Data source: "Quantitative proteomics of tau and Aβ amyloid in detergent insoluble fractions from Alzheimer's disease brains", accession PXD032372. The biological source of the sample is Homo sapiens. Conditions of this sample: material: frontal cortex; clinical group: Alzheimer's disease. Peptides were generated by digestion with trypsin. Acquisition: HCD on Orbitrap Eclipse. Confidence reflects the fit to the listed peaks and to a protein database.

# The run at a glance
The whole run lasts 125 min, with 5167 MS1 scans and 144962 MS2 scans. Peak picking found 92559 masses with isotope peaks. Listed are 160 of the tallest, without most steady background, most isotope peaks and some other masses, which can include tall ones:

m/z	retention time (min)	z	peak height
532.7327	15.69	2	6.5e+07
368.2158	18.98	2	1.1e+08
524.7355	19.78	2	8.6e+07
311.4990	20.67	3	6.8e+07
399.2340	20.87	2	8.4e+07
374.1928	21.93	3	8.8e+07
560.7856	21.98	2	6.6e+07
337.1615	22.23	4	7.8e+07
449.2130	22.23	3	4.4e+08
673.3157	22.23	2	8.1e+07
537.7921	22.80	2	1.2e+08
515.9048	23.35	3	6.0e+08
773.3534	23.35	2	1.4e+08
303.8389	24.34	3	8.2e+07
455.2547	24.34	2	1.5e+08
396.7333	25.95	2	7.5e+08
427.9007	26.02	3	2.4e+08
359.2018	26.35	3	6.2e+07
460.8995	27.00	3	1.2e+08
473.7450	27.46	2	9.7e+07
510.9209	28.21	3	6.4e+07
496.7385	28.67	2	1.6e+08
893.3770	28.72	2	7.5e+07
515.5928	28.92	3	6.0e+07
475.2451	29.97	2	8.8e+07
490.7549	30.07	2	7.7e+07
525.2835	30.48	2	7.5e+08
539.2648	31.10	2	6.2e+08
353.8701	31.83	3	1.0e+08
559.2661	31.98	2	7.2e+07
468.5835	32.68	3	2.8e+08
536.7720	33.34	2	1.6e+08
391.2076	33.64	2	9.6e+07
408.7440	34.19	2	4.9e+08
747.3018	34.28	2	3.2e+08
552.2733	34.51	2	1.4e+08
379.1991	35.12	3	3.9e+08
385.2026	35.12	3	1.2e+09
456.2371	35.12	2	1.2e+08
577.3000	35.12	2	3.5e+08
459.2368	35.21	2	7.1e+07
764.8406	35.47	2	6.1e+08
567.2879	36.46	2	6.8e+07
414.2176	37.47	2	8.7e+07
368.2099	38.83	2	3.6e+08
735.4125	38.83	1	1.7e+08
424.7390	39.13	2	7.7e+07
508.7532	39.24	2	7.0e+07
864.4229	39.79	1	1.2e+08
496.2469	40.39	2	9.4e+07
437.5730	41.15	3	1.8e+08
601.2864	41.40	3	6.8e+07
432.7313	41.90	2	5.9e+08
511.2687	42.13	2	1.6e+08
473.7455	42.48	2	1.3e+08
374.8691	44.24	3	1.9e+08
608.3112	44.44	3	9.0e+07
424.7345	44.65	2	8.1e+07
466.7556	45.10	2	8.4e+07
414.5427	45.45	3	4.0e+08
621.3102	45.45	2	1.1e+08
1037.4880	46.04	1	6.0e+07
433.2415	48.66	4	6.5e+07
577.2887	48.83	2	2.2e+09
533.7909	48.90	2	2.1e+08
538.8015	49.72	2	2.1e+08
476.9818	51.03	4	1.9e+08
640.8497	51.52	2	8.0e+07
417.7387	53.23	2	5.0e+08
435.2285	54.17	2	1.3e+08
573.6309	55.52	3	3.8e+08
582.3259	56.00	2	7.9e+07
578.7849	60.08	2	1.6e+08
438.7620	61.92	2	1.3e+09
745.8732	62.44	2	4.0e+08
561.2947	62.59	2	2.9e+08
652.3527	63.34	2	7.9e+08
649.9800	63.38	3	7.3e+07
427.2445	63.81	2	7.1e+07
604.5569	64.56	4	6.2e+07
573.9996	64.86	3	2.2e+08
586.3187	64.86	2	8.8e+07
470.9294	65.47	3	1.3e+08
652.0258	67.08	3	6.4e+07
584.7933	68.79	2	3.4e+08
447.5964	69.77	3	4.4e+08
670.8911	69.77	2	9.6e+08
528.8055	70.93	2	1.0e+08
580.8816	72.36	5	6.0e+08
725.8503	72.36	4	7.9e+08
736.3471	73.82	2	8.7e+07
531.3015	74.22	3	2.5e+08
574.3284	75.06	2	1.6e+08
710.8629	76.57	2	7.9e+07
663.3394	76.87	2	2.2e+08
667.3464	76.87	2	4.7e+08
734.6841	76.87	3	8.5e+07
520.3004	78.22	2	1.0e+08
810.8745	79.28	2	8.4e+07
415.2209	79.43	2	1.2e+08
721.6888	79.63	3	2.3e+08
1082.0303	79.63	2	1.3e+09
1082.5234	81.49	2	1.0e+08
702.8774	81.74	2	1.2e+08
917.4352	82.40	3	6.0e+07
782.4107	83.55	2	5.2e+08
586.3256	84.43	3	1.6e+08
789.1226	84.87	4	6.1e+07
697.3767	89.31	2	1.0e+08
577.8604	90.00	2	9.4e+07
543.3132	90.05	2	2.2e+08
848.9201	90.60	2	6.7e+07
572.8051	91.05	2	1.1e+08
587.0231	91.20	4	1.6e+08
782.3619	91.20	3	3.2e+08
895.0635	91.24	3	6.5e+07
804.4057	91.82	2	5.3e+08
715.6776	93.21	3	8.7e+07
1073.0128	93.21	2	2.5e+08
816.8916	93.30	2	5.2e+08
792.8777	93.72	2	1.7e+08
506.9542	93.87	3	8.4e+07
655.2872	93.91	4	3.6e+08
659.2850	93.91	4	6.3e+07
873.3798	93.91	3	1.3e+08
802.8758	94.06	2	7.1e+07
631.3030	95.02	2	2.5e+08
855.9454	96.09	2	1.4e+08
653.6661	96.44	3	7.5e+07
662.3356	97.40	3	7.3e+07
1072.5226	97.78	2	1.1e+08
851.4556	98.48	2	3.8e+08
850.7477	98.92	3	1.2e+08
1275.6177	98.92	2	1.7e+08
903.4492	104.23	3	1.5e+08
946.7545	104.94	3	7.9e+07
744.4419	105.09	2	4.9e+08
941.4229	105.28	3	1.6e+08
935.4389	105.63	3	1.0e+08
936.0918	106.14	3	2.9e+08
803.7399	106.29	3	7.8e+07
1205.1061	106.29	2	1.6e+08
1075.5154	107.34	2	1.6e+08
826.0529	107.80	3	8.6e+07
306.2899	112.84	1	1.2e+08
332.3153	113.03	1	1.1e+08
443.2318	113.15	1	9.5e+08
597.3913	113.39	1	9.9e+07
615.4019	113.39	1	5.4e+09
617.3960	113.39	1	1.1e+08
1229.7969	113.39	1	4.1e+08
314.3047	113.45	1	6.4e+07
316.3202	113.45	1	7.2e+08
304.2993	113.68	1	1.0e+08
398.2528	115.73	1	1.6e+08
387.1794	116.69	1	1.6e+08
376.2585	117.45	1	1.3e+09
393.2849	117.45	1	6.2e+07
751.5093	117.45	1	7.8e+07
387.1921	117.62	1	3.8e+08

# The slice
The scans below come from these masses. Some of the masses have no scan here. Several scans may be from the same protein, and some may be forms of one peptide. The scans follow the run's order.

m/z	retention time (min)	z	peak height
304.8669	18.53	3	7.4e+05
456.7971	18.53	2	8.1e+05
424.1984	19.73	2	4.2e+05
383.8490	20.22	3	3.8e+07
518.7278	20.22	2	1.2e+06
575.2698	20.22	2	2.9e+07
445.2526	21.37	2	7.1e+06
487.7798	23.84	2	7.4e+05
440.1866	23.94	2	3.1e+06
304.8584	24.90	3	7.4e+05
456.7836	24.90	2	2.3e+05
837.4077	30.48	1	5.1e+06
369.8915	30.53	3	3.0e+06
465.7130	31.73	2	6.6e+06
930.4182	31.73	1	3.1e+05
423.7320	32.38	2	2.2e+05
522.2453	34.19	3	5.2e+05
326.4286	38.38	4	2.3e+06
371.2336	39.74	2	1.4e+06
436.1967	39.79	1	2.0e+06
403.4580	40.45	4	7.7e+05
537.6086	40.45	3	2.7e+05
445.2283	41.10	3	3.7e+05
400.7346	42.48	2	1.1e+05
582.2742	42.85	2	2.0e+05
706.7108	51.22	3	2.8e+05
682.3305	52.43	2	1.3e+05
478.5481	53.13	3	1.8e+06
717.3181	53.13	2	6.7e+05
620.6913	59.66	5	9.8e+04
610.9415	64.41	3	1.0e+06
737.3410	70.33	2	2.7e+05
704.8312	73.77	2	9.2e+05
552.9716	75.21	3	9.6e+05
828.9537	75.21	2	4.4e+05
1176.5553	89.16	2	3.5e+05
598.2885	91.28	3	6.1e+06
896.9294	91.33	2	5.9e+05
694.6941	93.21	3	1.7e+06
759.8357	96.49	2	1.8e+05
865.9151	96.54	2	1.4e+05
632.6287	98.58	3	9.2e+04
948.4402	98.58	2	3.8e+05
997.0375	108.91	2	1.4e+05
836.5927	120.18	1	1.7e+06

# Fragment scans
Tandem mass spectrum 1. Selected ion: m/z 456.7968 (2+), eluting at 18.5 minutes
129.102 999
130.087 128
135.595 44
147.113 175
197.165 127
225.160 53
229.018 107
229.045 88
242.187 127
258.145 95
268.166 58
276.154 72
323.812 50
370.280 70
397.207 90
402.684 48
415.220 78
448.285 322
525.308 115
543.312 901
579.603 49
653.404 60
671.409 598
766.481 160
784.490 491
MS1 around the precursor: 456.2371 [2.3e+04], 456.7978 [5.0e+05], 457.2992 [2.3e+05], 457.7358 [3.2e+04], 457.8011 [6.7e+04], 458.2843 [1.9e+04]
Fragment annotation: y1 +K at 147.113 | y2 +E at 276.154 | y5 +PGL at 543.312 | y6 +K at 671.409 | y7 +L at 784.490 | b2 +KL at 242.187 | b3 +K at 370.280 | b7 at 766.481 | y1-H2O at 129.102 | y1-NH3 at 130.087 | y2-H2O at 258.145 | b2-NH3 at 225.160 | precursor-NH3++ at 448.285 | PGL internal at 268.166 | PGLE internal at 397.207
Putative IDs: {"KLKPGLEK": 0.99}

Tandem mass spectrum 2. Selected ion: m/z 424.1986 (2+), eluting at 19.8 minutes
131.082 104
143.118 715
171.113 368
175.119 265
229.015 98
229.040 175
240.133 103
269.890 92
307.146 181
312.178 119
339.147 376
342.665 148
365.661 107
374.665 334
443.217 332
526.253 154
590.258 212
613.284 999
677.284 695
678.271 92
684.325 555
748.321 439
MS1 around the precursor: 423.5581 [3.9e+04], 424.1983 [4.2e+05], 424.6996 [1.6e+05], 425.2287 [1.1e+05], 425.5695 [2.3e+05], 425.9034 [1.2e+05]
Fragment annotation: y1 +R at 175.119 | y2 +H at 312.178 | y3 +M at 443.217 | y4 +M[Oxidation] at 590.258 | y5 +S at 677.284 | y5++ at 339.147 | y6 +A at 748.321 | y6++ at 374.665 | b2 +VA at 171.113 | y4-CH4SO at 526.253 | y5-CH4SO at 613.284 | y5-CH4SO++ at 307.146 | y6-CH4SO at 684.325 | y6-CH4SO++ at 342.665 | y6-H2O++ at 365.661 | b3-H2O at 240.133 | a2 at 143.118
Putative IDs: {"VASM[Oxidation]MHR": 0.95}

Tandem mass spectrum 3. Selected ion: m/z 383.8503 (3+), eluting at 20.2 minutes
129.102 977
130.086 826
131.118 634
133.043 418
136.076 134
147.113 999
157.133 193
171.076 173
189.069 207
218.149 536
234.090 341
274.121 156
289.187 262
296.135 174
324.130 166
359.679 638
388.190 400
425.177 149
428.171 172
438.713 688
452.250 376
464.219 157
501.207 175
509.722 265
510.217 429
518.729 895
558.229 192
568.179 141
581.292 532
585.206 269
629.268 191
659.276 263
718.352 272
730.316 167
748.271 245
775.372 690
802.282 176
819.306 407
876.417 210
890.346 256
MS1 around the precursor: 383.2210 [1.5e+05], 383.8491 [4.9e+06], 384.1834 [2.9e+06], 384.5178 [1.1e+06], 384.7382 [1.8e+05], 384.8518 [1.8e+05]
Fragment annotation: y1 +K at 147.113 | y2 +A at 218.149 | y3 +A at 289.187 | y4 +Y at 452.250 | y5 +E at 581.292 | y6 +H at 718.352 | y6++ at 359.679 | y7 +G at 775.372 | y7++ at 388.190 | y8 +T at 876.417 | y8++ at 438.713 | y9++ +C[Carbamidomethyl] at 518.729 | b2 +LC[Carbamidomethyl] at 274.121 | y1-H2O at 129.102 | y1-NH3 at 130.086 | y9-H2O++ at 509.722 | y9-NH3++ at 510.217 | TGH internal at 296.135 | GHE internal at 324.130 | TGHE internal at 425.177 | HEYA internal at 501.207 | imm C(cam) at 133.043 | imm Y at 136.076
Putative IDs: {"LC[Carbamidomethyl]TGHEYAAK": 0.99}

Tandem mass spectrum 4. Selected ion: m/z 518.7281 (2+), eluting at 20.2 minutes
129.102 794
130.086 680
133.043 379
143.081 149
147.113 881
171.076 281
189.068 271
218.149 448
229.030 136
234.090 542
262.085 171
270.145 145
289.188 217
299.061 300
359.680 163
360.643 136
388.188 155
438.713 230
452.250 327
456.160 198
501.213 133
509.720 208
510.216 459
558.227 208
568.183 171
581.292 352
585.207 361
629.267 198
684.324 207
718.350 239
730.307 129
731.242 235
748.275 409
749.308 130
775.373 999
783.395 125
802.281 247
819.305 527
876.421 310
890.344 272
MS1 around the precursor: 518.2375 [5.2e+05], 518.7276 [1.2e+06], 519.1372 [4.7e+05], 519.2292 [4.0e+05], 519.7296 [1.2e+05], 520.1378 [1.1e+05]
Compared with scan 3, the neutral mass is about 113.09 Da lighter. The two peak together, so the shorter may have broken off the longer in the ion source. Recurring here: that scan's y4, y5, y6, y6++, y7, y7++, y8 and y8++.
Fragment annotation: y1 +K at 147.113 | y2 +A at 218.149 | y3 +A at 289.188 | y4 +Y at 452.250 | y5 +E at 581.292 | y6 +H at 718.350 | y6++ at 359.680 | y7 +G at 775.373 | y7++ at 388.188 | y8 +T at 876.421 | y8++ at 438.713 | b2 +C[Carbamidomethyl]T at 262.085 | b4 +GH at 456.160 | b5 +E at 585.207 | b6 +Y at 748.275 | b7 +A at 819.305 | b8 +A at 890.344 | y1-H2O at 129.102 | y1-NH3 at 130.086 | a1 at 133.043 | a2 at 234.090 | precursor-H2O++ at 509.720 | precursor-NH3++ at 510.216 | AA internal at 143.081
Putative IDs: {"C[Carbamidomethyl]TGHEYAAK": 0.99}

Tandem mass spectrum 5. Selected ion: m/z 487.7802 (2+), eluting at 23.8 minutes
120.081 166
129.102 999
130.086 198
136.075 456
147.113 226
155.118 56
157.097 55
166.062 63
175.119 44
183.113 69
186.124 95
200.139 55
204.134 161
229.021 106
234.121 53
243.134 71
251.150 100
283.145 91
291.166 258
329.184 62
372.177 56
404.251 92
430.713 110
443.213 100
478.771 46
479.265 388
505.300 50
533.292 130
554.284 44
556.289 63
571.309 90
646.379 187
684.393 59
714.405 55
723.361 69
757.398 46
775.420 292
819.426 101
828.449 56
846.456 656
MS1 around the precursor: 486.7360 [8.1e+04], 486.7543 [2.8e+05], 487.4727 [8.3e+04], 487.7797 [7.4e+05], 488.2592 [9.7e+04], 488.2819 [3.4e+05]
Fragment annotation: y1 +K at 147.113 | y2 +G at 204.134 | y3 +S at 291.166 | y4 +I at 404.251 | y5 +E at 533.292 | y6 +L at 646.379 | y7 +E at 775.420 | y8 +A at 846.456 | b2 +KA at 200.139 | b3 +E at 329.184 | b5 +LE at 571.309 | b6 +I at 684.393 | b8 +SG at 828.449 | y1-H2O at 129.102 | y1-NH3 at 130.086 | y2-H2O at 186.124 | b2-NH3 at 183.113 | b5-NH3 at 554.284 | precursor-H2O++ at 478.771 | precursor-NH3++ at 479.265 | EL internal at 243.134 | ELE internal at 372.177 | AELE internal at 443.213
Putative IDs: {"KAELEISGK": 0.99}

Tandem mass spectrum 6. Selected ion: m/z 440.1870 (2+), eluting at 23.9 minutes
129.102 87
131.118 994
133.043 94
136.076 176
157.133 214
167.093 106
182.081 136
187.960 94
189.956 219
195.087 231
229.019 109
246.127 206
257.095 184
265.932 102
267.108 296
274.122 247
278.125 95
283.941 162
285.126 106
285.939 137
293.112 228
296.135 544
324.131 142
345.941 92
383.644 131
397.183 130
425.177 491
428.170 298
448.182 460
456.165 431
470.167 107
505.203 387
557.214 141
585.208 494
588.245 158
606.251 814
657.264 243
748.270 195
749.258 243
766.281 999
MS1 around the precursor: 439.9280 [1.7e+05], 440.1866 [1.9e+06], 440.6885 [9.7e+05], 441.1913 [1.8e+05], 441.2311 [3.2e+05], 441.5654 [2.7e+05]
Against scan 3, this peptide measures about 270.17 Da lighter. Shared peaks include that scan's b2. Shifted by that mass, divided by the ion's charge: scan 3's y4 to 182.081 (y1 here), y6 to 448.182 (y3 here), y7 to 505.203 (y4 here), y8 to 606.251 (y5 here), y9++ to 383.644 (y6++ here).
Fragment annotation: y1 +Y at 182.081 | y3 +HE at 448.182 | y4 +G at 505.203 | y5 +T at 606.251 | y6 +C[Carbamidomethyl] at 766.281 | y6++ at 383.644 | b2 +LC[Carbamidomethyl] at 274.122 | b5++ +TGH at 285.126 | y2-H2O at 293.112 | y5-H2O at 588.245 | y6-H2O at 748.270 | a2 at 246.127 | TGH-H2O internal at 278.125 | TGH internal at 296.135 | GHE internal at 324.131 | TGHE internal at 425.177 | C[Carbamidomethyl]TGH internal at 456.165 | imm C(cam) at 133.043 | imm Y at 136.076
Putative IDs: {"LC[Carbamidomethyl]TGHEY": 0.99}

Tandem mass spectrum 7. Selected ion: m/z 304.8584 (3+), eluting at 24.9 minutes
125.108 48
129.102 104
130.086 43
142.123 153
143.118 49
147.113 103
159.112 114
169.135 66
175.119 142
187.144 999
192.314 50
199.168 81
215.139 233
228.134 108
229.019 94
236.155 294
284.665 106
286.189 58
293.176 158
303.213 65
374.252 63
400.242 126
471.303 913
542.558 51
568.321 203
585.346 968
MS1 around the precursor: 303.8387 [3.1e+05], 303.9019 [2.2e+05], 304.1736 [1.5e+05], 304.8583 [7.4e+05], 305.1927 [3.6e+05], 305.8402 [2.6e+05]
Fragment annotation: y1 +R at 175.119 | y2 +K at 303.213 | y3 +A at 374.252 | y4 +P at 471.303 | y4++ at 236.155 | y5 +N at 585.346 | y5++ at 293.176 | y7++ +TI at 400.242 | b2 +LT at 215.139 | y2-NH3 at 286.189 | y5-NH3 at 568.321 | y5-NH3++ at 284.665 | a2 at 187.144 | IN internal at 228.134
Putative IDs: {"LTINPAKR": 0.99}

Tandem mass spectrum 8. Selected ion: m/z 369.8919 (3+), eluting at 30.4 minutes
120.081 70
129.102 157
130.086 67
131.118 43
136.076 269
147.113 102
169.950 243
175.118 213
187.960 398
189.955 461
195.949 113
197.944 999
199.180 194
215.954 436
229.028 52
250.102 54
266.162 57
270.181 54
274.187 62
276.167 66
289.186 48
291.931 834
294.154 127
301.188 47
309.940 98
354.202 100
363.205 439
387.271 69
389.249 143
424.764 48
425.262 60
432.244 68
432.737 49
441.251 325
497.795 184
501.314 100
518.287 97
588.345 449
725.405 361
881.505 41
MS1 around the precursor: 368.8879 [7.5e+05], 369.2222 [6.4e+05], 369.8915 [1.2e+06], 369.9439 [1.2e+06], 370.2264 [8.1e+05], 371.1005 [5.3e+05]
Fragment annotation: y1 +R at 175.118 | y2 +V at 274.187 | y3 +I at 387.271 | y4 +N at 501.314 | y5 +S at 588.345 | y6 +H at 725.405 | y6++ at 363.205 | y7 +K[Formyl] at 881.505 | y7++ at 441.251 | y8++ +L at 497.795 | y6-H2O++ at 354.202 | y7-H2O++ at 432.244 | y7-NH3++ at 432.737 | a2 at 199.180
Putative IDs: {"LLK[Formyl]HSNIVR": 0.90}

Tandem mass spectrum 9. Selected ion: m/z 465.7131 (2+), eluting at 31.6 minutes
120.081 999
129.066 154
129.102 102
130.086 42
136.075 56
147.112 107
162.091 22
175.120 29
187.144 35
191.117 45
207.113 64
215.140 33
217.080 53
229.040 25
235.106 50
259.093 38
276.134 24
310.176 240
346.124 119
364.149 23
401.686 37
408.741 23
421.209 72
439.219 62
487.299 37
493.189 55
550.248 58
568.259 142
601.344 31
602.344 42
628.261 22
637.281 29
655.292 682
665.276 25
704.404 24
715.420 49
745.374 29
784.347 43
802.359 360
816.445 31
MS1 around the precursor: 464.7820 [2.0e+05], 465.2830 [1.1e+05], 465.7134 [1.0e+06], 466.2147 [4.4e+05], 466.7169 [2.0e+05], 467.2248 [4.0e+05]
Fragment annotation: y1 +K at 147.112 | y2 +Y at 310.176 | y3 +E at 439.219 | y4 +E at 568.259 | y5 +S at 655.292 | y6 +F at 802.359 | y6++ at 401.686 | b2 +GA at 129.066 | b3 +F at 276.134 | y1-H2O at 129.102 | y1-NH3 at 130.086 | y3-H2O at 421.209 | y4-H2O at 550.248 | y5-H2O at 637.281 | y6-H2O at 784.347 | FS-CO internal at 207.113 | SE internal at 217.080 | FS internal at 235.106 | EE internal at 259.093 | SEE internal at 346.124 | FSE internal at 364.149 | FSEE internal at 493.189 | imm F at 120.081 | imm Y at 136.075
Putative IDs: {"GAFSEEYK": 0.99}

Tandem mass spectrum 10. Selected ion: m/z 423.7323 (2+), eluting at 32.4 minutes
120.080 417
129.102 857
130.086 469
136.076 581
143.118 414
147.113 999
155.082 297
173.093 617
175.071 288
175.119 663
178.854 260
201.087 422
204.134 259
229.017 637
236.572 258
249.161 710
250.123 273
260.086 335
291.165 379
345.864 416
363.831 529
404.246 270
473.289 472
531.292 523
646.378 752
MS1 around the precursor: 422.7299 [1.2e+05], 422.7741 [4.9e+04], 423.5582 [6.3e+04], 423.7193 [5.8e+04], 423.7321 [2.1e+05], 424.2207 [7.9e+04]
Against scan 5, this peptide measures about 128.10 Da lighter. Shared peaks include scan 5's y1, y2, y3, y4 and y6. Shifted by that mass: scan 5's b3 to 201.087 (b2 here).
Fragment annotation: y1 +K at 147.113 | y2 +G at 204.134 | y3 +S at 291.165 | y4 +I at 404.246 | y6 +LE at 646.378 | b2 +AE at 201.087 | y1-H2O at 129.102 | y1-NH3 at 130.086 | a2 at 173.093
Putative IDs: {"AELEISGK": 0.99}

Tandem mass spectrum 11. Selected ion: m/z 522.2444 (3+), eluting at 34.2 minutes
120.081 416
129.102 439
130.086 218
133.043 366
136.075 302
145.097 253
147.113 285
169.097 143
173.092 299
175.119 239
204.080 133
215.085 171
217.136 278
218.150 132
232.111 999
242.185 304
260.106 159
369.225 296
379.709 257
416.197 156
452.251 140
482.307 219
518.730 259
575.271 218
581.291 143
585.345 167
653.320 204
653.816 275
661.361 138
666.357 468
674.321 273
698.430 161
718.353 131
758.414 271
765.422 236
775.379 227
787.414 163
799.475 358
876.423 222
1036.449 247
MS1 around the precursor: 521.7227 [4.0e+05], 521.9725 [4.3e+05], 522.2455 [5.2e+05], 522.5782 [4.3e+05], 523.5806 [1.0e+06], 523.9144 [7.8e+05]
Compared with scan 3, this peptide measures about 415.18 Da heavier. Recurring here: that scan's y1, y2, y4, y5, y6, y7, y8 and y9++.
Fragment annotation: y1 +K at 147.113 | y2 +A at 218.150 | y3++ +A at 145.097 | y4 +Y at 452.251 | y5 +E at 581.291 | y6 +H at 718.353 | y7 +G at 775.379 | y8 +T at 876.423 | y9 +C[Carbamidomethyl] at 1036.449 | y9++ at 518.730 | y10++ +L at 575.271 | y11++ +K[Formyl] at 653.320 | b2 +C[Carbamidomethyl]V at 260.106 | b3 +K[Formyl] at 416.197 | y1-H2O at 129.102 | y1-NH3 at 130.086 | a1 at 133.043 | a2 at 232.111 | imm Y at 136.075 | y11++ isotope at 653.816
Putative IDs: {"C[Carbamidomethyl]VK[Formyl]LC[Carbamidomethyl]TGHEYAAK": 0.90}

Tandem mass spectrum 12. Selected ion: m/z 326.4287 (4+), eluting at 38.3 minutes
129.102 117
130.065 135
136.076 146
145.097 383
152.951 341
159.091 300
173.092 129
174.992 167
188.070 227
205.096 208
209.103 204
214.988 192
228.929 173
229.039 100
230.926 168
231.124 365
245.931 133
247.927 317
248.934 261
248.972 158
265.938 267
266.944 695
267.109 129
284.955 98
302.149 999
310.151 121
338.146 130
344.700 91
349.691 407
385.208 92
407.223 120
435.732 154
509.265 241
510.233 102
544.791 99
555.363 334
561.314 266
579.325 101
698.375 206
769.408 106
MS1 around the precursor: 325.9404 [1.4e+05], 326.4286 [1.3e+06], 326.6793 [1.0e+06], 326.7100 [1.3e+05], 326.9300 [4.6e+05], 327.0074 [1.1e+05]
Fragment annotation: y1 +W at 205.096 | y2 +P at 302.149 | y8++ at 509.265 | y9++ +A at 544.791 | TAH internal at 310.151 | AHE internal at 338.146 | imm W at 159.091
Putative IDs: {"ITAHEALKHPW": 0.70}

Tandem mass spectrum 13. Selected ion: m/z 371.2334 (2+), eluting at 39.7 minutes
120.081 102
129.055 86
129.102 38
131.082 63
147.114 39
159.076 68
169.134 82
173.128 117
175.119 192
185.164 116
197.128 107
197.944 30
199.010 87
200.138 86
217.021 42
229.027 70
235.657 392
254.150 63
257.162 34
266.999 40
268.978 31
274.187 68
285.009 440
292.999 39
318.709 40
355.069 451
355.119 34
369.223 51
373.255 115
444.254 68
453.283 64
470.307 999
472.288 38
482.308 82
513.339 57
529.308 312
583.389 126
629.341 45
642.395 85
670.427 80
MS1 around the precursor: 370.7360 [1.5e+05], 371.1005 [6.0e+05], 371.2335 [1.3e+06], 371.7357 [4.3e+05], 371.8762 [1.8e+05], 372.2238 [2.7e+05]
Fragment annotation: y1 +R at 175.119 | y2 +V at 274.187 | y3 +V at 373.255 | y4 +P at 470.307 | y4++ at 235.657 | y5 +L at 583.389 | y6 +S at 670.427 | b2 +AS at 159.076 | y2-NH3 at 257.162 | y4-NH3 at 453.283 | b3-H2O at 254.150 | a2 at 131.082 | PV-CO internal at 169.134 | PV internal at 197.128
Putative IDs: {"ASLPVVR": 0.98}

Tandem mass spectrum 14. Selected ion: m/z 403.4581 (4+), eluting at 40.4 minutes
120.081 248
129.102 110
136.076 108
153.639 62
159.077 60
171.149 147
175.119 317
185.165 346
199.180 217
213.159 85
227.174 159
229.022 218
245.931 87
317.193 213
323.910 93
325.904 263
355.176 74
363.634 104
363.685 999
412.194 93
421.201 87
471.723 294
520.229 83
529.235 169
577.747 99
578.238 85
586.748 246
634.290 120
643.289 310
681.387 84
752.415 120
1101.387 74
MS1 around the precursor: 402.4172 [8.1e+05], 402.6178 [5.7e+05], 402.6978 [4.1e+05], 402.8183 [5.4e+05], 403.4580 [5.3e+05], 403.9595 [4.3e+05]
Fragment annotation: y1 +R at 175.119 | y5++ at 363.685 | y6++ +N[Deamidated] at 421.201 | y7++ +T at 471.723 | y8++ +D at 529.235 | y9++ +D at 586.748 | y10++ +L at 643.289 | b2 +IL at 227.174 | y5-NH3++ at 355.176 | y6-H2O++ at 412.194 | y8-H2O++ at 520.229 | y9-H2O++ at 577.747 | y9-NH3++ at 578.238 | y10-H2O++ at 634.290 | b7-H2O at 752.415 | a2 at 199.180 | LV-CO internal at 185.165 | LV internal at 213.159
Putative IDs: {"ILVLDDTN[Deamidated]HERER": 0.98}

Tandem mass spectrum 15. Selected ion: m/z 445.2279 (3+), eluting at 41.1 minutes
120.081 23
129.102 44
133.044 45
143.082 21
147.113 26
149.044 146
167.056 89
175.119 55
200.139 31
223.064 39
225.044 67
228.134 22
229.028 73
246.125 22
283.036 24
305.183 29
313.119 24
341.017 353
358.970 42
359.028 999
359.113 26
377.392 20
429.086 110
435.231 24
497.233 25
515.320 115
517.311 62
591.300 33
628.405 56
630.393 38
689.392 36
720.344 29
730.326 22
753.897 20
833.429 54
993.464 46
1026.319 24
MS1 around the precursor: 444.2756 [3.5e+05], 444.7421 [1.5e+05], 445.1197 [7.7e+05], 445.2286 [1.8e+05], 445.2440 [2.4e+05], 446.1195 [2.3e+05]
Fragment annotation: y1 +R at 175.119 | y4 +C[Carbamidomethyl]QK at 591.300 | y5 +E at 720.344 | y6 +L at 833.429 | y7 +C[Carbamidomethyl] at 993.464 | y7++ at 497.233 | b2 +IN at 228.134 | a2 at 200.139 | imm C(cam) at 133.044
Putative IDs: {"INLC[Carbamidomethyl]LEC[Carbamidomethyl]QKR": 0.90}

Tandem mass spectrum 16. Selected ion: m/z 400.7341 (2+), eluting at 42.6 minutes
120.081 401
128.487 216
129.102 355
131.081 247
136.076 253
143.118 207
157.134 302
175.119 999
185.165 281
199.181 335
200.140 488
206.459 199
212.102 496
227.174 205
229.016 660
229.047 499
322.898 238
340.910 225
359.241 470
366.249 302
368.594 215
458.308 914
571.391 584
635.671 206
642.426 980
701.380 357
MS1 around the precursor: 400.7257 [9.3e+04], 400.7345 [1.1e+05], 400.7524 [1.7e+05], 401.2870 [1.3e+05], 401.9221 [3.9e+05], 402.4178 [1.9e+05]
Fragment annotation: -
Putative IDs: no reliable match

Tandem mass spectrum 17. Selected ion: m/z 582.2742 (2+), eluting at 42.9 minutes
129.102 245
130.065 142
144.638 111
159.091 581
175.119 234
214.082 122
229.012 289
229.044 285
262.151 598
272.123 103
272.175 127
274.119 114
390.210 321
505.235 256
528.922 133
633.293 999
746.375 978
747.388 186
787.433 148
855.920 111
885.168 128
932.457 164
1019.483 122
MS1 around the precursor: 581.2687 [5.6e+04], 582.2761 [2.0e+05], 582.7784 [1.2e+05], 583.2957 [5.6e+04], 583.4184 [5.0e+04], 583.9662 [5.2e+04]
Fragment annotation: y1 +R at 175.119 | y4 +GSA at 390.210 | y5 +D at 505.235 | y6 +Q at 633.293 | y7 +L at 746.375 | y8 +W at 932.457 | y9 +S at 1019.483 | b3-H2O at 214.082 | SW internal at 274.119 | imm W at 159.091
Putative IDs: {"GSSWLQDGSAR": 0.99}

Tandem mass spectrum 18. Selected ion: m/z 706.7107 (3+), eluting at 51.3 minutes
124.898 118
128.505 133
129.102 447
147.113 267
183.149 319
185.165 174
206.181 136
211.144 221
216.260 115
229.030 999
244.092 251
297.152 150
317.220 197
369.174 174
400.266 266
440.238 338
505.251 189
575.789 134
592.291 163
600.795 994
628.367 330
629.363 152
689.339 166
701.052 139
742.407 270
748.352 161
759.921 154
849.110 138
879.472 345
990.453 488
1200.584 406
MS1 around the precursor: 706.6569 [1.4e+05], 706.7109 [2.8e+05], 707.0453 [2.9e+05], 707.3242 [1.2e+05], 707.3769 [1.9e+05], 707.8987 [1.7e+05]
Fragment annotation: y1 +K at 147.113 | y3 +GI at 317.220 | y6 +PVD at 628.367 | y7 +N at 742.407 | y8 +H at 879.472 | y8++ at 440.238 | y14++ at 759.921 | b3 +ADG at 244.092 | y1-H2O at 129.102 | b10-H2O++ at 505.251
Putative IDs: {"ADGVKEPQTTVIHNPVDGIK": 0.90}

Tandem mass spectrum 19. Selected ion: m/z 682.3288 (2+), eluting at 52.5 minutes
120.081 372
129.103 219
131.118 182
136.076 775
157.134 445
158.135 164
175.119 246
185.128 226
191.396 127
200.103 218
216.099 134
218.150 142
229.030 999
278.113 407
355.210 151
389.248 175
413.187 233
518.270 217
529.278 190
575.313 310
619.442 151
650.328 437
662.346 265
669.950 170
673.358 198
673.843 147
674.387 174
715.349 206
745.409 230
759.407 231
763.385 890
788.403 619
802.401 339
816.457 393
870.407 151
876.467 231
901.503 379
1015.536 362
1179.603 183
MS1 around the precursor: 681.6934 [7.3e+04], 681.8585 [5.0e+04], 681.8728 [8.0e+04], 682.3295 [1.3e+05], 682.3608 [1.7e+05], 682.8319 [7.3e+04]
Fragment annotation: y1 +R at 175.119 | y3 +TI at 389.248 | y5 +AD at 575.313 | y6 +S at 662.346 | y7 +T at 763.385 | y8 +I at 876.467 | precursor-CH4SO++ at 650.328
Putative IDs: {"M[Oxidation]PNEITSADTIR": 0.99}

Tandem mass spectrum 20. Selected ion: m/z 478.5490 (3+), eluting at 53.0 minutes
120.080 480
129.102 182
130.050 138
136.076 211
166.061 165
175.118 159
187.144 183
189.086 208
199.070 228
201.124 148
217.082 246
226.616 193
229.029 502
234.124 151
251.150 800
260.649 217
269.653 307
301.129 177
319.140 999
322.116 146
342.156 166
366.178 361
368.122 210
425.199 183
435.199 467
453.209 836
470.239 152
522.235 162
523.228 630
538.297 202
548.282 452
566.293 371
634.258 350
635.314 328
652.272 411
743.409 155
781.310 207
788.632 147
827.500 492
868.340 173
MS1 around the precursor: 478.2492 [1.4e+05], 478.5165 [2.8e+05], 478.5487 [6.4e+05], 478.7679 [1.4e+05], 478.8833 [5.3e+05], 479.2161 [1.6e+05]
Fragment annotation: y2 +HY at 319.140 | y4 +GF at 523.228 | y5 +E at 652.272 | y6 +E at 781.310 | y7 +S at 868.340 | b2 +LH at 251.150 | b3 +D at 366.178 | b4 +S at 453.209 | b5 +I at 566.293 | y2-H2O at 301.129 | y5-H2O at 634.258 | b4-H2O at 435.199 | b5-H2O at 548.282 | b6-H2O at 635.314 | a5 at 538.297 | SE-CO internal at 189.086 | SE-H2O internal at 199.070 | SI internal at 201.124 | SE internal at 217.082 | GFH internal at 342.156 | imm F at 120.080 | imm Y at 136.076
Putative IDs: {"LHDSISEEGFHY": 0.99}

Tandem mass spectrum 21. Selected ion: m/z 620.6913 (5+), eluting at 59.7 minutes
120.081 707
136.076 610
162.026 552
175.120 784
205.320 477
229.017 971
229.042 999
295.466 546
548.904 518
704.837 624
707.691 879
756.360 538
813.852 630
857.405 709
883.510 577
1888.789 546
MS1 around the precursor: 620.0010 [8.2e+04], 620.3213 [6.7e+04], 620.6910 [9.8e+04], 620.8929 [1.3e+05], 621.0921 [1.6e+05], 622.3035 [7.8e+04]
Fragment annotation: -
Putative IDs: no reliable match

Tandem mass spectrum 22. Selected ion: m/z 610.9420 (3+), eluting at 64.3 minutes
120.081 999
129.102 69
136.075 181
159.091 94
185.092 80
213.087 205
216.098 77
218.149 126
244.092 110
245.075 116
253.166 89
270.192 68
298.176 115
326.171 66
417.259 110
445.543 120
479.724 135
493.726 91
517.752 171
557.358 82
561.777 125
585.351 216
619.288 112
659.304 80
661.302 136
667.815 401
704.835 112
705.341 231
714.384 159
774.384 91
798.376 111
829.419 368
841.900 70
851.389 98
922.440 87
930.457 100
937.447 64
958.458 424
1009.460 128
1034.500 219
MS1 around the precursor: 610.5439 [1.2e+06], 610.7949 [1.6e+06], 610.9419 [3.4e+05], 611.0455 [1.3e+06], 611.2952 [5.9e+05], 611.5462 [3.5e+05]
Fragment annotation: y5 at 661.302 | y6 +L at 774.384 | y7 +Y at 937.447 | y8 +P at 1034.500 | y8++ at 517.752 | b2 +NE at 244.092 | a2 at 216.098 | imm F at 120.081 | imm Y at 136.075
Putative IDs: {"NEGFYADPYLYHEGR": 0.90}
Looks chimeric with: LRFPAEDEFPDLSAHNNHMAK, 4+, precursor 610.54. Ions: y2 at 218.149 | b2 at 270.192 | b3 at 417.259 | b5 at 585.351 | b7 at 829.419 | y7 at 851.389 | b8 at 958.458 | y9 at 1009.460

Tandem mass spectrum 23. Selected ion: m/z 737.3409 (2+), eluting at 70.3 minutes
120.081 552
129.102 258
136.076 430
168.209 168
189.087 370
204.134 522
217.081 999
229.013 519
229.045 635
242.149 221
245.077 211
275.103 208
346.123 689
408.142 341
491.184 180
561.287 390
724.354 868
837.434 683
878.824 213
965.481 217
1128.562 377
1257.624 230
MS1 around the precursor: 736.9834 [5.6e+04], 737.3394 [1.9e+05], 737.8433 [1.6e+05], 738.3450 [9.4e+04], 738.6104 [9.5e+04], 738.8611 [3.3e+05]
Fragment annotation: y2 +GK at 204.134 | y5 +EDI at 561.287 | y6 +Y at 724.354 | y7 +L at 837.434 | y8 +Q at 965.481 | y9 +Y at 1128.562 | b2 +TD at 217.081 | b3 +E at 346.123 | y1-H2O at 129.102 | a2 at 189.087 | QL internal at 242.149 | DE internal at 245.077 | DEY internal at 408.142 | imm Y at 136.076
Putative IDs: {"TDEYQLYEDIGK": 0.99}

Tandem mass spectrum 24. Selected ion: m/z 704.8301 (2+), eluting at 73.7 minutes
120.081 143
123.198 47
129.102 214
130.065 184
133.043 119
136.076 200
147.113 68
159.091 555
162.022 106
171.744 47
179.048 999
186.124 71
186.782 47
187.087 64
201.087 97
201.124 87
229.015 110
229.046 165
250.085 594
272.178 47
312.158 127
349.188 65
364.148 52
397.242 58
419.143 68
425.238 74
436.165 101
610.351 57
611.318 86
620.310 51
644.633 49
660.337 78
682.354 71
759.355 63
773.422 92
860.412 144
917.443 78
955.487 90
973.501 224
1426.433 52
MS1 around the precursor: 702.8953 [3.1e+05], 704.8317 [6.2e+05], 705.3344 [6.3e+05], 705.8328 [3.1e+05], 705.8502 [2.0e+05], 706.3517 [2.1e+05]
Fragment annotation: y1 +C[Carbamidomethyl] at 179.048 | y2 +A at 250.085 | y3 +W at 436.165 | b2 +EA at 201.087 | b3 +Y at 364.148 | b8 at 860.412 | b9 +I at 973.501 | b9-H2O at 955.487 | GK internal at 186.124 | PVD internal at 312.158 | YGK internal at 349.188 | PVDI internal at 425.238 | PVDIW internal at 611.318 | PVDIWA internal at 682.354 | imm C(cam) at 133.043 | imm Y at 136.076 | imm W at 159.091
Putative IDs: {"EAYGKPVDIWAC[Carbamidomethyl]": 0.99}

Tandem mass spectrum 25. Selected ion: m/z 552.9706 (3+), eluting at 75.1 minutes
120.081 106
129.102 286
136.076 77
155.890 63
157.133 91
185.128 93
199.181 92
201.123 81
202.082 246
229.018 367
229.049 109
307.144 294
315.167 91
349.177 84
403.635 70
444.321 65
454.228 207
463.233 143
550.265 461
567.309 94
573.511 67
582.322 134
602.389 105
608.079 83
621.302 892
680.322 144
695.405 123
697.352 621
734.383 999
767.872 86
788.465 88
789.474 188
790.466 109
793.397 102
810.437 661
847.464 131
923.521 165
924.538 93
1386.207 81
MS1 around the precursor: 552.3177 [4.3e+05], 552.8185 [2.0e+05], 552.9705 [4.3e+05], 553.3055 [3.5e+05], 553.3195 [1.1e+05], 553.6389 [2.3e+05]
Fragment annotation: y2 +C[Carbamidomethyl]K at 307.144 | y3 +K[Formyl] at 463.233 | y4 +S at 550.265 | y5 +A at 621.302 | y6 +L at 734.383 | y7 +L at 847.464 | b6 at 697.352 | b6++ at 349.177 | b7 +L at 810.437 | b8 +L at 923.521 | y1-H2O at 129.102 | b6-NH3 at 680.322 | a2 at 201.123 | LA-CO internal at 157.133 | LA internal at 185.128 | ASK[Formyl] internal at 315.167 | PENL internal at 454.228 | PENLL internal at 567.309
Putative IDs: {"DLKPENLLLASK[Formyl]C[Carbamidomethyl]K": 0.90}

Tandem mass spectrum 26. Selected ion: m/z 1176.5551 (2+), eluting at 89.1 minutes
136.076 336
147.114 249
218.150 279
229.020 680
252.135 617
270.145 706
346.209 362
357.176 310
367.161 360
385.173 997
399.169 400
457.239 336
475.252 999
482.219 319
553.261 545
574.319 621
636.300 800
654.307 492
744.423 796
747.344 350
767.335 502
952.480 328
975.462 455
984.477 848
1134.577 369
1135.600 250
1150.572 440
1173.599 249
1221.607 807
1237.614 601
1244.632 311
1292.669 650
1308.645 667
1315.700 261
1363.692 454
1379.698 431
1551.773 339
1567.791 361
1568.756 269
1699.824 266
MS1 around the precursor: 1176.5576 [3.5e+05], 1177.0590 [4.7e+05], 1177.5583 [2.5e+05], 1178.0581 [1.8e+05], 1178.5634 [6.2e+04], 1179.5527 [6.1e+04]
Fragment annotation: y1 +K at 147.114 | y2 +A at 218.150 | y3 +Q at 346.209 | y4 +E at 475.252 | y5 +V at 574.319 | y7 +GL at 744.423 | y11 at 1134.577 | y12 +S at 1221.607 | y13 +A at 1292.669 | y14 +A at 1363.692 | y16 +ST at 1551.773 | y20++ at 984.477 | b4 at 385.173 | b5 +P at 482.219 | b6 +A at 553.261 | b7 +T at 654.307 | y4-H2O at 457.239 | y20-CH4SO++ at 952.480 | y20-H2O++ at 975.462 | b4-H2O at 367.161 | b7-H2O at 636.300 | a4 at 357.176 | TAP-H2O internal at 252.135 | TAP internal at 270.145
Putative IDs: {"[Gln->pyro-Glu]-QTTAPATM[Oxidation]STAASGTTMGLVEQAK": 0.60, "[Gln->pyro-Glu]-QTTAPATMSTAASGTTM[Oxidation]GLVEQAK": 0.40}

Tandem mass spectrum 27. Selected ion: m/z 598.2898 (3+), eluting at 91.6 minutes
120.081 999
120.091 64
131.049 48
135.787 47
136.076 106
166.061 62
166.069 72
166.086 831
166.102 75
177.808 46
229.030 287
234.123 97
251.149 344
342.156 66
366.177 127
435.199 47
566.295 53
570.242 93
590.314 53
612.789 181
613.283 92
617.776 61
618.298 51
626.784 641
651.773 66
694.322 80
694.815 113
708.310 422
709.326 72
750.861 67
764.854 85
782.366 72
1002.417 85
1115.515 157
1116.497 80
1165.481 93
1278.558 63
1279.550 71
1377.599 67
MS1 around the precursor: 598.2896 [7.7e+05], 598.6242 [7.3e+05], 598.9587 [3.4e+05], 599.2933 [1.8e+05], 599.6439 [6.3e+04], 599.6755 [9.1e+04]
Compared with scan 20, this peptide measures about 359.22 Da heavier. The peaks in common include that scan's b2, b3 and b5.
Fragment annotation: y1 +F at 166.086 | b2 +LH at 251.149 | b3 +D at 366.177 | b5 +SI at 566.295 | b7 +SE at 782.366 | b10 +EGF at 1115.515 | b11++ +H at 626.784 | b12++ +Y at 708.310 | b13++ +L at 764.854 | b4-H2O at 435.199 | b11-H2O++ at 617.776 | GFH internal at 342.156 | imm F at 120.081 | imm Y at 136.076
Putative IDs: {"LHDSISEEGFHYLVF": 0.99}

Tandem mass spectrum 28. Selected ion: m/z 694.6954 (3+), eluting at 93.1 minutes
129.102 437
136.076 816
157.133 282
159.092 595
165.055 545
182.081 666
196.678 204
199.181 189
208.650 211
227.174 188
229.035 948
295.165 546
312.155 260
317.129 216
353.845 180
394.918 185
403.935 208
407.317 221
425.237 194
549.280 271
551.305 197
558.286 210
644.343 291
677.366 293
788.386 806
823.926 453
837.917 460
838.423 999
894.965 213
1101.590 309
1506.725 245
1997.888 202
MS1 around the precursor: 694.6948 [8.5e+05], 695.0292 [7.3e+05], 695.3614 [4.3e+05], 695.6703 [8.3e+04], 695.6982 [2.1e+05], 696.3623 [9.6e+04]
Fragment annotation: y1 +Y at 182.081 | y2 +L at 295.165 | b6 at 677.366 | b10 at 1101.590 | b10++ at 551.305 | b11++ +W at 644.343 | b14++ +AC[Carbamidomethyl]G at 788.386 | b15++ +V at 837.917 | b3-NH3 at 312.155 | IL-CO internal at 199.181 | IL internal at 227.174 | C[Carbamidomethyl]GV internal at 317.129 | PVDI internal at 425.237 | imm Y at 136.076 | imm W at 159.092
Putative IDs: {"KEAYGKPVDIWAC[Carbamidomethyl]GVILY": 0.90}

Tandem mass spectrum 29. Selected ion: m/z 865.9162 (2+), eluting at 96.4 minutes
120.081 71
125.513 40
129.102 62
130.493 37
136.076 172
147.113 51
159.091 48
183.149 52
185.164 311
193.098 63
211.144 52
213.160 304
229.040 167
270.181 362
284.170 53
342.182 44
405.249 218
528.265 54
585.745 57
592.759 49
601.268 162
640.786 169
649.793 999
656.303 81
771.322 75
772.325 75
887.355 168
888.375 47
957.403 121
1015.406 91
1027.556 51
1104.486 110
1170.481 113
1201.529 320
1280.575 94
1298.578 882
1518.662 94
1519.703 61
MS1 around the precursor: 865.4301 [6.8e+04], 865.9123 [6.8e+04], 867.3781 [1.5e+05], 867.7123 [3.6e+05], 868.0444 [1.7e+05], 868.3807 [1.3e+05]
Fragment annotation: y1 +K at 147.113 | y2 +H at 284.170 | y5 +EDQ at 656.303 | y6 +D at 771.322 | y7 +W at 957.403 | y8 +F at 1104.486 | y9 +P at 1201.529 | y9++ at 601.268 | y10 +P at 1298.578 | y10++ at 649.793 | y12 +GY at 1518.662 | b2 +LV at 213.160 | b3 +G at 270.181 | y1-H2O at 129.102 | y9-NH3++ at 592.759 | y10-H2O at 1280.575 | y10-H2O++ at 640.786 | a2 at 185.164 | PPF internal at 342.182 | PPFWDE internal at 772.325 | imm F at 120.081 | imm Y at 136.076 | imm W at 159.091
Putative IDs: {"LVGYPPFWDEDQHK": 0.99}

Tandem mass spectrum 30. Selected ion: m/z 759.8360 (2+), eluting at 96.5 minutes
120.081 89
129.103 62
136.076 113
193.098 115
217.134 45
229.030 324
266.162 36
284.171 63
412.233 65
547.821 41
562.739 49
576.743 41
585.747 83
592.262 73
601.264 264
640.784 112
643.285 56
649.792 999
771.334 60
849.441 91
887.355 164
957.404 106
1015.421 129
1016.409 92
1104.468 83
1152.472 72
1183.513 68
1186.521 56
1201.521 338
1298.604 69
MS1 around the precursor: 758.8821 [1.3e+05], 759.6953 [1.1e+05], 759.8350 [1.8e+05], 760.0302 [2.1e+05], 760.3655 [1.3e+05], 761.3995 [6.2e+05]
Compared with scan 29, the neutral mass is about 212.16 Da lighter. Shared peaks include that scan's y2, y6, y7, y8, y9, y9++ and y10++.
Fragment annotation: y2 +HK at 284.171 | y3 +Q at 412.233 | y6 +DED at 771.334 | y7 +W at 957.404 | y8 +F at 1104.468 | y9 +P at 1201.521 | y9++ at 601.264 | y10++ +P at 649.792 | y1-H2O at 129.103 | y2-H2O at 266.162 | y9-H2O at 1183.513 | y9-H2O++ at 592.262 | y10-H2O++ at 640.784 | a2 at 193.098 | PPFWD internal at 643.285 | imm F at 120.081 | imm Y at 136.076
Putative IDs: {"GYPPFWDEDQHK": 0.99}

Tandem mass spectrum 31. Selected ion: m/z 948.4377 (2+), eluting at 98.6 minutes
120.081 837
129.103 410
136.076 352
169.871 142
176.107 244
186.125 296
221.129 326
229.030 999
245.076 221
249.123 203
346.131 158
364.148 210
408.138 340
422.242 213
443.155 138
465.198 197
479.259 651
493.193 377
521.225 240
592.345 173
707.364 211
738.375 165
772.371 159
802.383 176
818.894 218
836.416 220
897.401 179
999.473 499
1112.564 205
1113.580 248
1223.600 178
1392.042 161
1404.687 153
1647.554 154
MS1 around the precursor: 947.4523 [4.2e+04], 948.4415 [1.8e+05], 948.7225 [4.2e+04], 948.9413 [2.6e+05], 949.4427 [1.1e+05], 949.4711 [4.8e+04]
Fragment annotation: y4 at 422.242 | y5 +G at 479.259 | y6 +I at 592.345 | y7 +D at 707.364 | y8 +E at 836.416 | y9 +Y at 999.473 | y10 +L at 1112.564 | b2 +FT at 249.123 | b3 +D at 364.148 | b4 +E at 493.193 | b7 +YQL at 897.401 | y11-NH3 at 1223.600 | a2 at 221.129 | a4 at 465.198 | GK internal at 186.125 | DE internal at 245.076 | DEY internal at 408.138 | LYED internal at 521.225 | imm F at 120.081 | imm Y at 136.076
Putative IDs: {"FTDEYQLYEDIGKGAF": 0.99}

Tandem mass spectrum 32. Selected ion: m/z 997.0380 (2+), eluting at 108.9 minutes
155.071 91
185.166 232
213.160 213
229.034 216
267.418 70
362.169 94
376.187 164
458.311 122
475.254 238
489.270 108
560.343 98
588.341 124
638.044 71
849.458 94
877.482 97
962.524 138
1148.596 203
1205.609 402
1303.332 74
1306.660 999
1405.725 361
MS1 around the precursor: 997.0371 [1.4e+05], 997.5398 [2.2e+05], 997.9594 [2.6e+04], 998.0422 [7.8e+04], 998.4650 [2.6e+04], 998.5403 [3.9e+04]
Fragment annotation: y4 at 458.311 | y7 +FED at 849.458 | y8 +L at 962.524 | y10 +GE at 1148.596 | y11 +G at 1205.609 | y12 +T at 1306.660 | y13 +V at 1405.725 | b2 +LV at 213.160 | b4 +FD at 475.254 | b5 +L at 588.341 | a2 at 185.166 | a5 at 560.343 | VFD internal at 362.169 | FDL internal at 376.187
Putative IDs: {"LVFDLVTGGELFEDIVAR": 0.99}

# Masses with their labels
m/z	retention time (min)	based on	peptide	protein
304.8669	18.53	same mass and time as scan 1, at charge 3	KLKPGLEK	CNP
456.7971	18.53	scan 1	KLKPGLEK	CNP
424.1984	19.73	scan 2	VASM[Oxidation]MHR	CAMK2B (or a close relative)
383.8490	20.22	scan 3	LC[Carbamidomethyl]TGHEYAAK	CAMK2B
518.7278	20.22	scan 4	C[Carbamidomethyl]TGHEYAAK	CAMK2B
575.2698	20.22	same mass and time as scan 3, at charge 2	LC[Carbamidomethyl]TGHEYAAK	CAMK2B
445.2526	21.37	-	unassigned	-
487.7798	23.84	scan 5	KAELEISGK	KIAA1217
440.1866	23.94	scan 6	LC[Carbamidomethyl]TGHEY	CAMK2B
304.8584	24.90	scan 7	LTINPAKR	CAMK2B (or a close relative)
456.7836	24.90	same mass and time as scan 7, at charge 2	LTINPAKR	CAMK2B (or a close relative)
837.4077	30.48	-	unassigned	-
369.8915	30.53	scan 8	LLK[Formyl]HSNIVR	CAMK2B
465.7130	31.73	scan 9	GAFSEEYK	CNP
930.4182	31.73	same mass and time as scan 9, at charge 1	GAFSEEYK	CNP
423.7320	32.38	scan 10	AELEISGK	KIAA1217 (or a close relative)
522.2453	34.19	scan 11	C[Carbamidomethyl]VK[Formyl]LC[Carbamidomethyl]TGHEYAAK	CAMK2B
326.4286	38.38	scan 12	ITAHEALKHPW (uncertain)	CAMK2B, if the peptide is right
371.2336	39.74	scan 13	ASLPVVR	KIAA1217
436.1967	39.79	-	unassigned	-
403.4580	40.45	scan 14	ILVLDDTN[Deamidated]HERER	CNP
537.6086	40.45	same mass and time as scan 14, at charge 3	ILVLDDTN[Deamidated]HERER	CNP
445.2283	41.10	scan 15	INLC[Carbamidomethyl]LEC[Carbamidomethyl]QKR	ZFYVE1
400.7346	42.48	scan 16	unassigned	-
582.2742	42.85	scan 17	GSSWLQDGSAR	RPS6KA4
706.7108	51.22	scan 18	ADGVKEPQTTVIHNPVDGIK	a variant or close relative of CAMK2B
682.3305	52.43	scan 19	M[Oxidation]PNEITSADTIR	KIAA1217
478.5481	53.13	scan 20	LHDSISEEGFHY	CAMK2B (or a close relative)
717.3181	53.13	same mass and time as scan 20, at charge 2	LHDSISEEGFHY	CAMK2B (or a close relative)
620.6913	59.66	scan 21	unassigned	-
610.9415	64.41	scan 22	NEGFYADPYLYHEGR	KIAA1217
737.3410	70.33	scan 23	TDEYQLYEDIGK	CAMK2B
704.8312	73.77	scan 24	EAYGKPVDIWAC[Carbamidomethyl]	CAMK2B
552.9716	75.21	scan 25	DLKPENLLLASK[Formyl]C[Carbamidomethyl]K	CAMK2B (or a close relative)
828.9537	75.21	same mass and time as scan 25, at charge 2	DLKPENLLLASK[Formyl]C[Carbamidomethyl]K	CAMK2B (or a close relative)
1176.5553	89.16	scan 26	[Gln->pyro-Glu]-QTTAPATM[Oxidation]STAASGTTMGLVEQAK (site uncertain)	CAMK2B
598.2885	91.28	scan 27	LHDSISEEGFHYLVF	CAMK2B (or a close relative)
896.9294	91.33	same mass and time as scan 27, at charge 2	LHDSISEEGFHYLVF	CAMK2B (or a close relative)
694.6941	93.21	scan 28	KEAYGKPVDIWAC[Carbamidomethyl]GVILY	CAMK2B
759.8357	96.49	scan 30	GYPPFWDEDQHK	CAMK2B (or a close relative)
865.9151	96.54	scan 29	LVGYPPFWDEDQHK	CAMK2B (or a close relative)
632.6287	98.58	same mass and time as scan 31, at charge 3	FTDEYQLYEDIGKGAF	CAMK2B
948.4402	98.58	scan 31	FTDEYQLYEDIGKGAF	CAMK2B
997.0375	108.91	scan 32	LVFDLVTGGELFEDIVAR	CAMK2B (or a close relative)
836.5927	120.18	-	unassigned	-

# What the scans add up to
- Scans 1, 9 and 14: 3 peptides of 2',3'-cyclic-nucleotide 3'-phosphodiesterase (CNP, P09543). These scans cover residues 94-101, 118-130 and 176-183 of its 421 residues.
- Scans 2, 3, 4, 6, 7, 8, 11, 18, 20, 23, 24, 25, 26, 27, 28, 29, 30, 31 and 32: 19 peptides of Calcium/calmodulin-dependent protein kinase type II subunit beta (CAMK2B, Q13554) or of its close relatives. Scan 12 may belong here too.
- Scans 5, 10, 13, 19 and 22: 5 peptides of Sickle tail protein homolog (KIAA1217, Q5T5P2). These scans cover residues 168-174, 200-211, 389-403 and 680-688 of its 1943 residues. 1 of the peptides could also come from a close relative.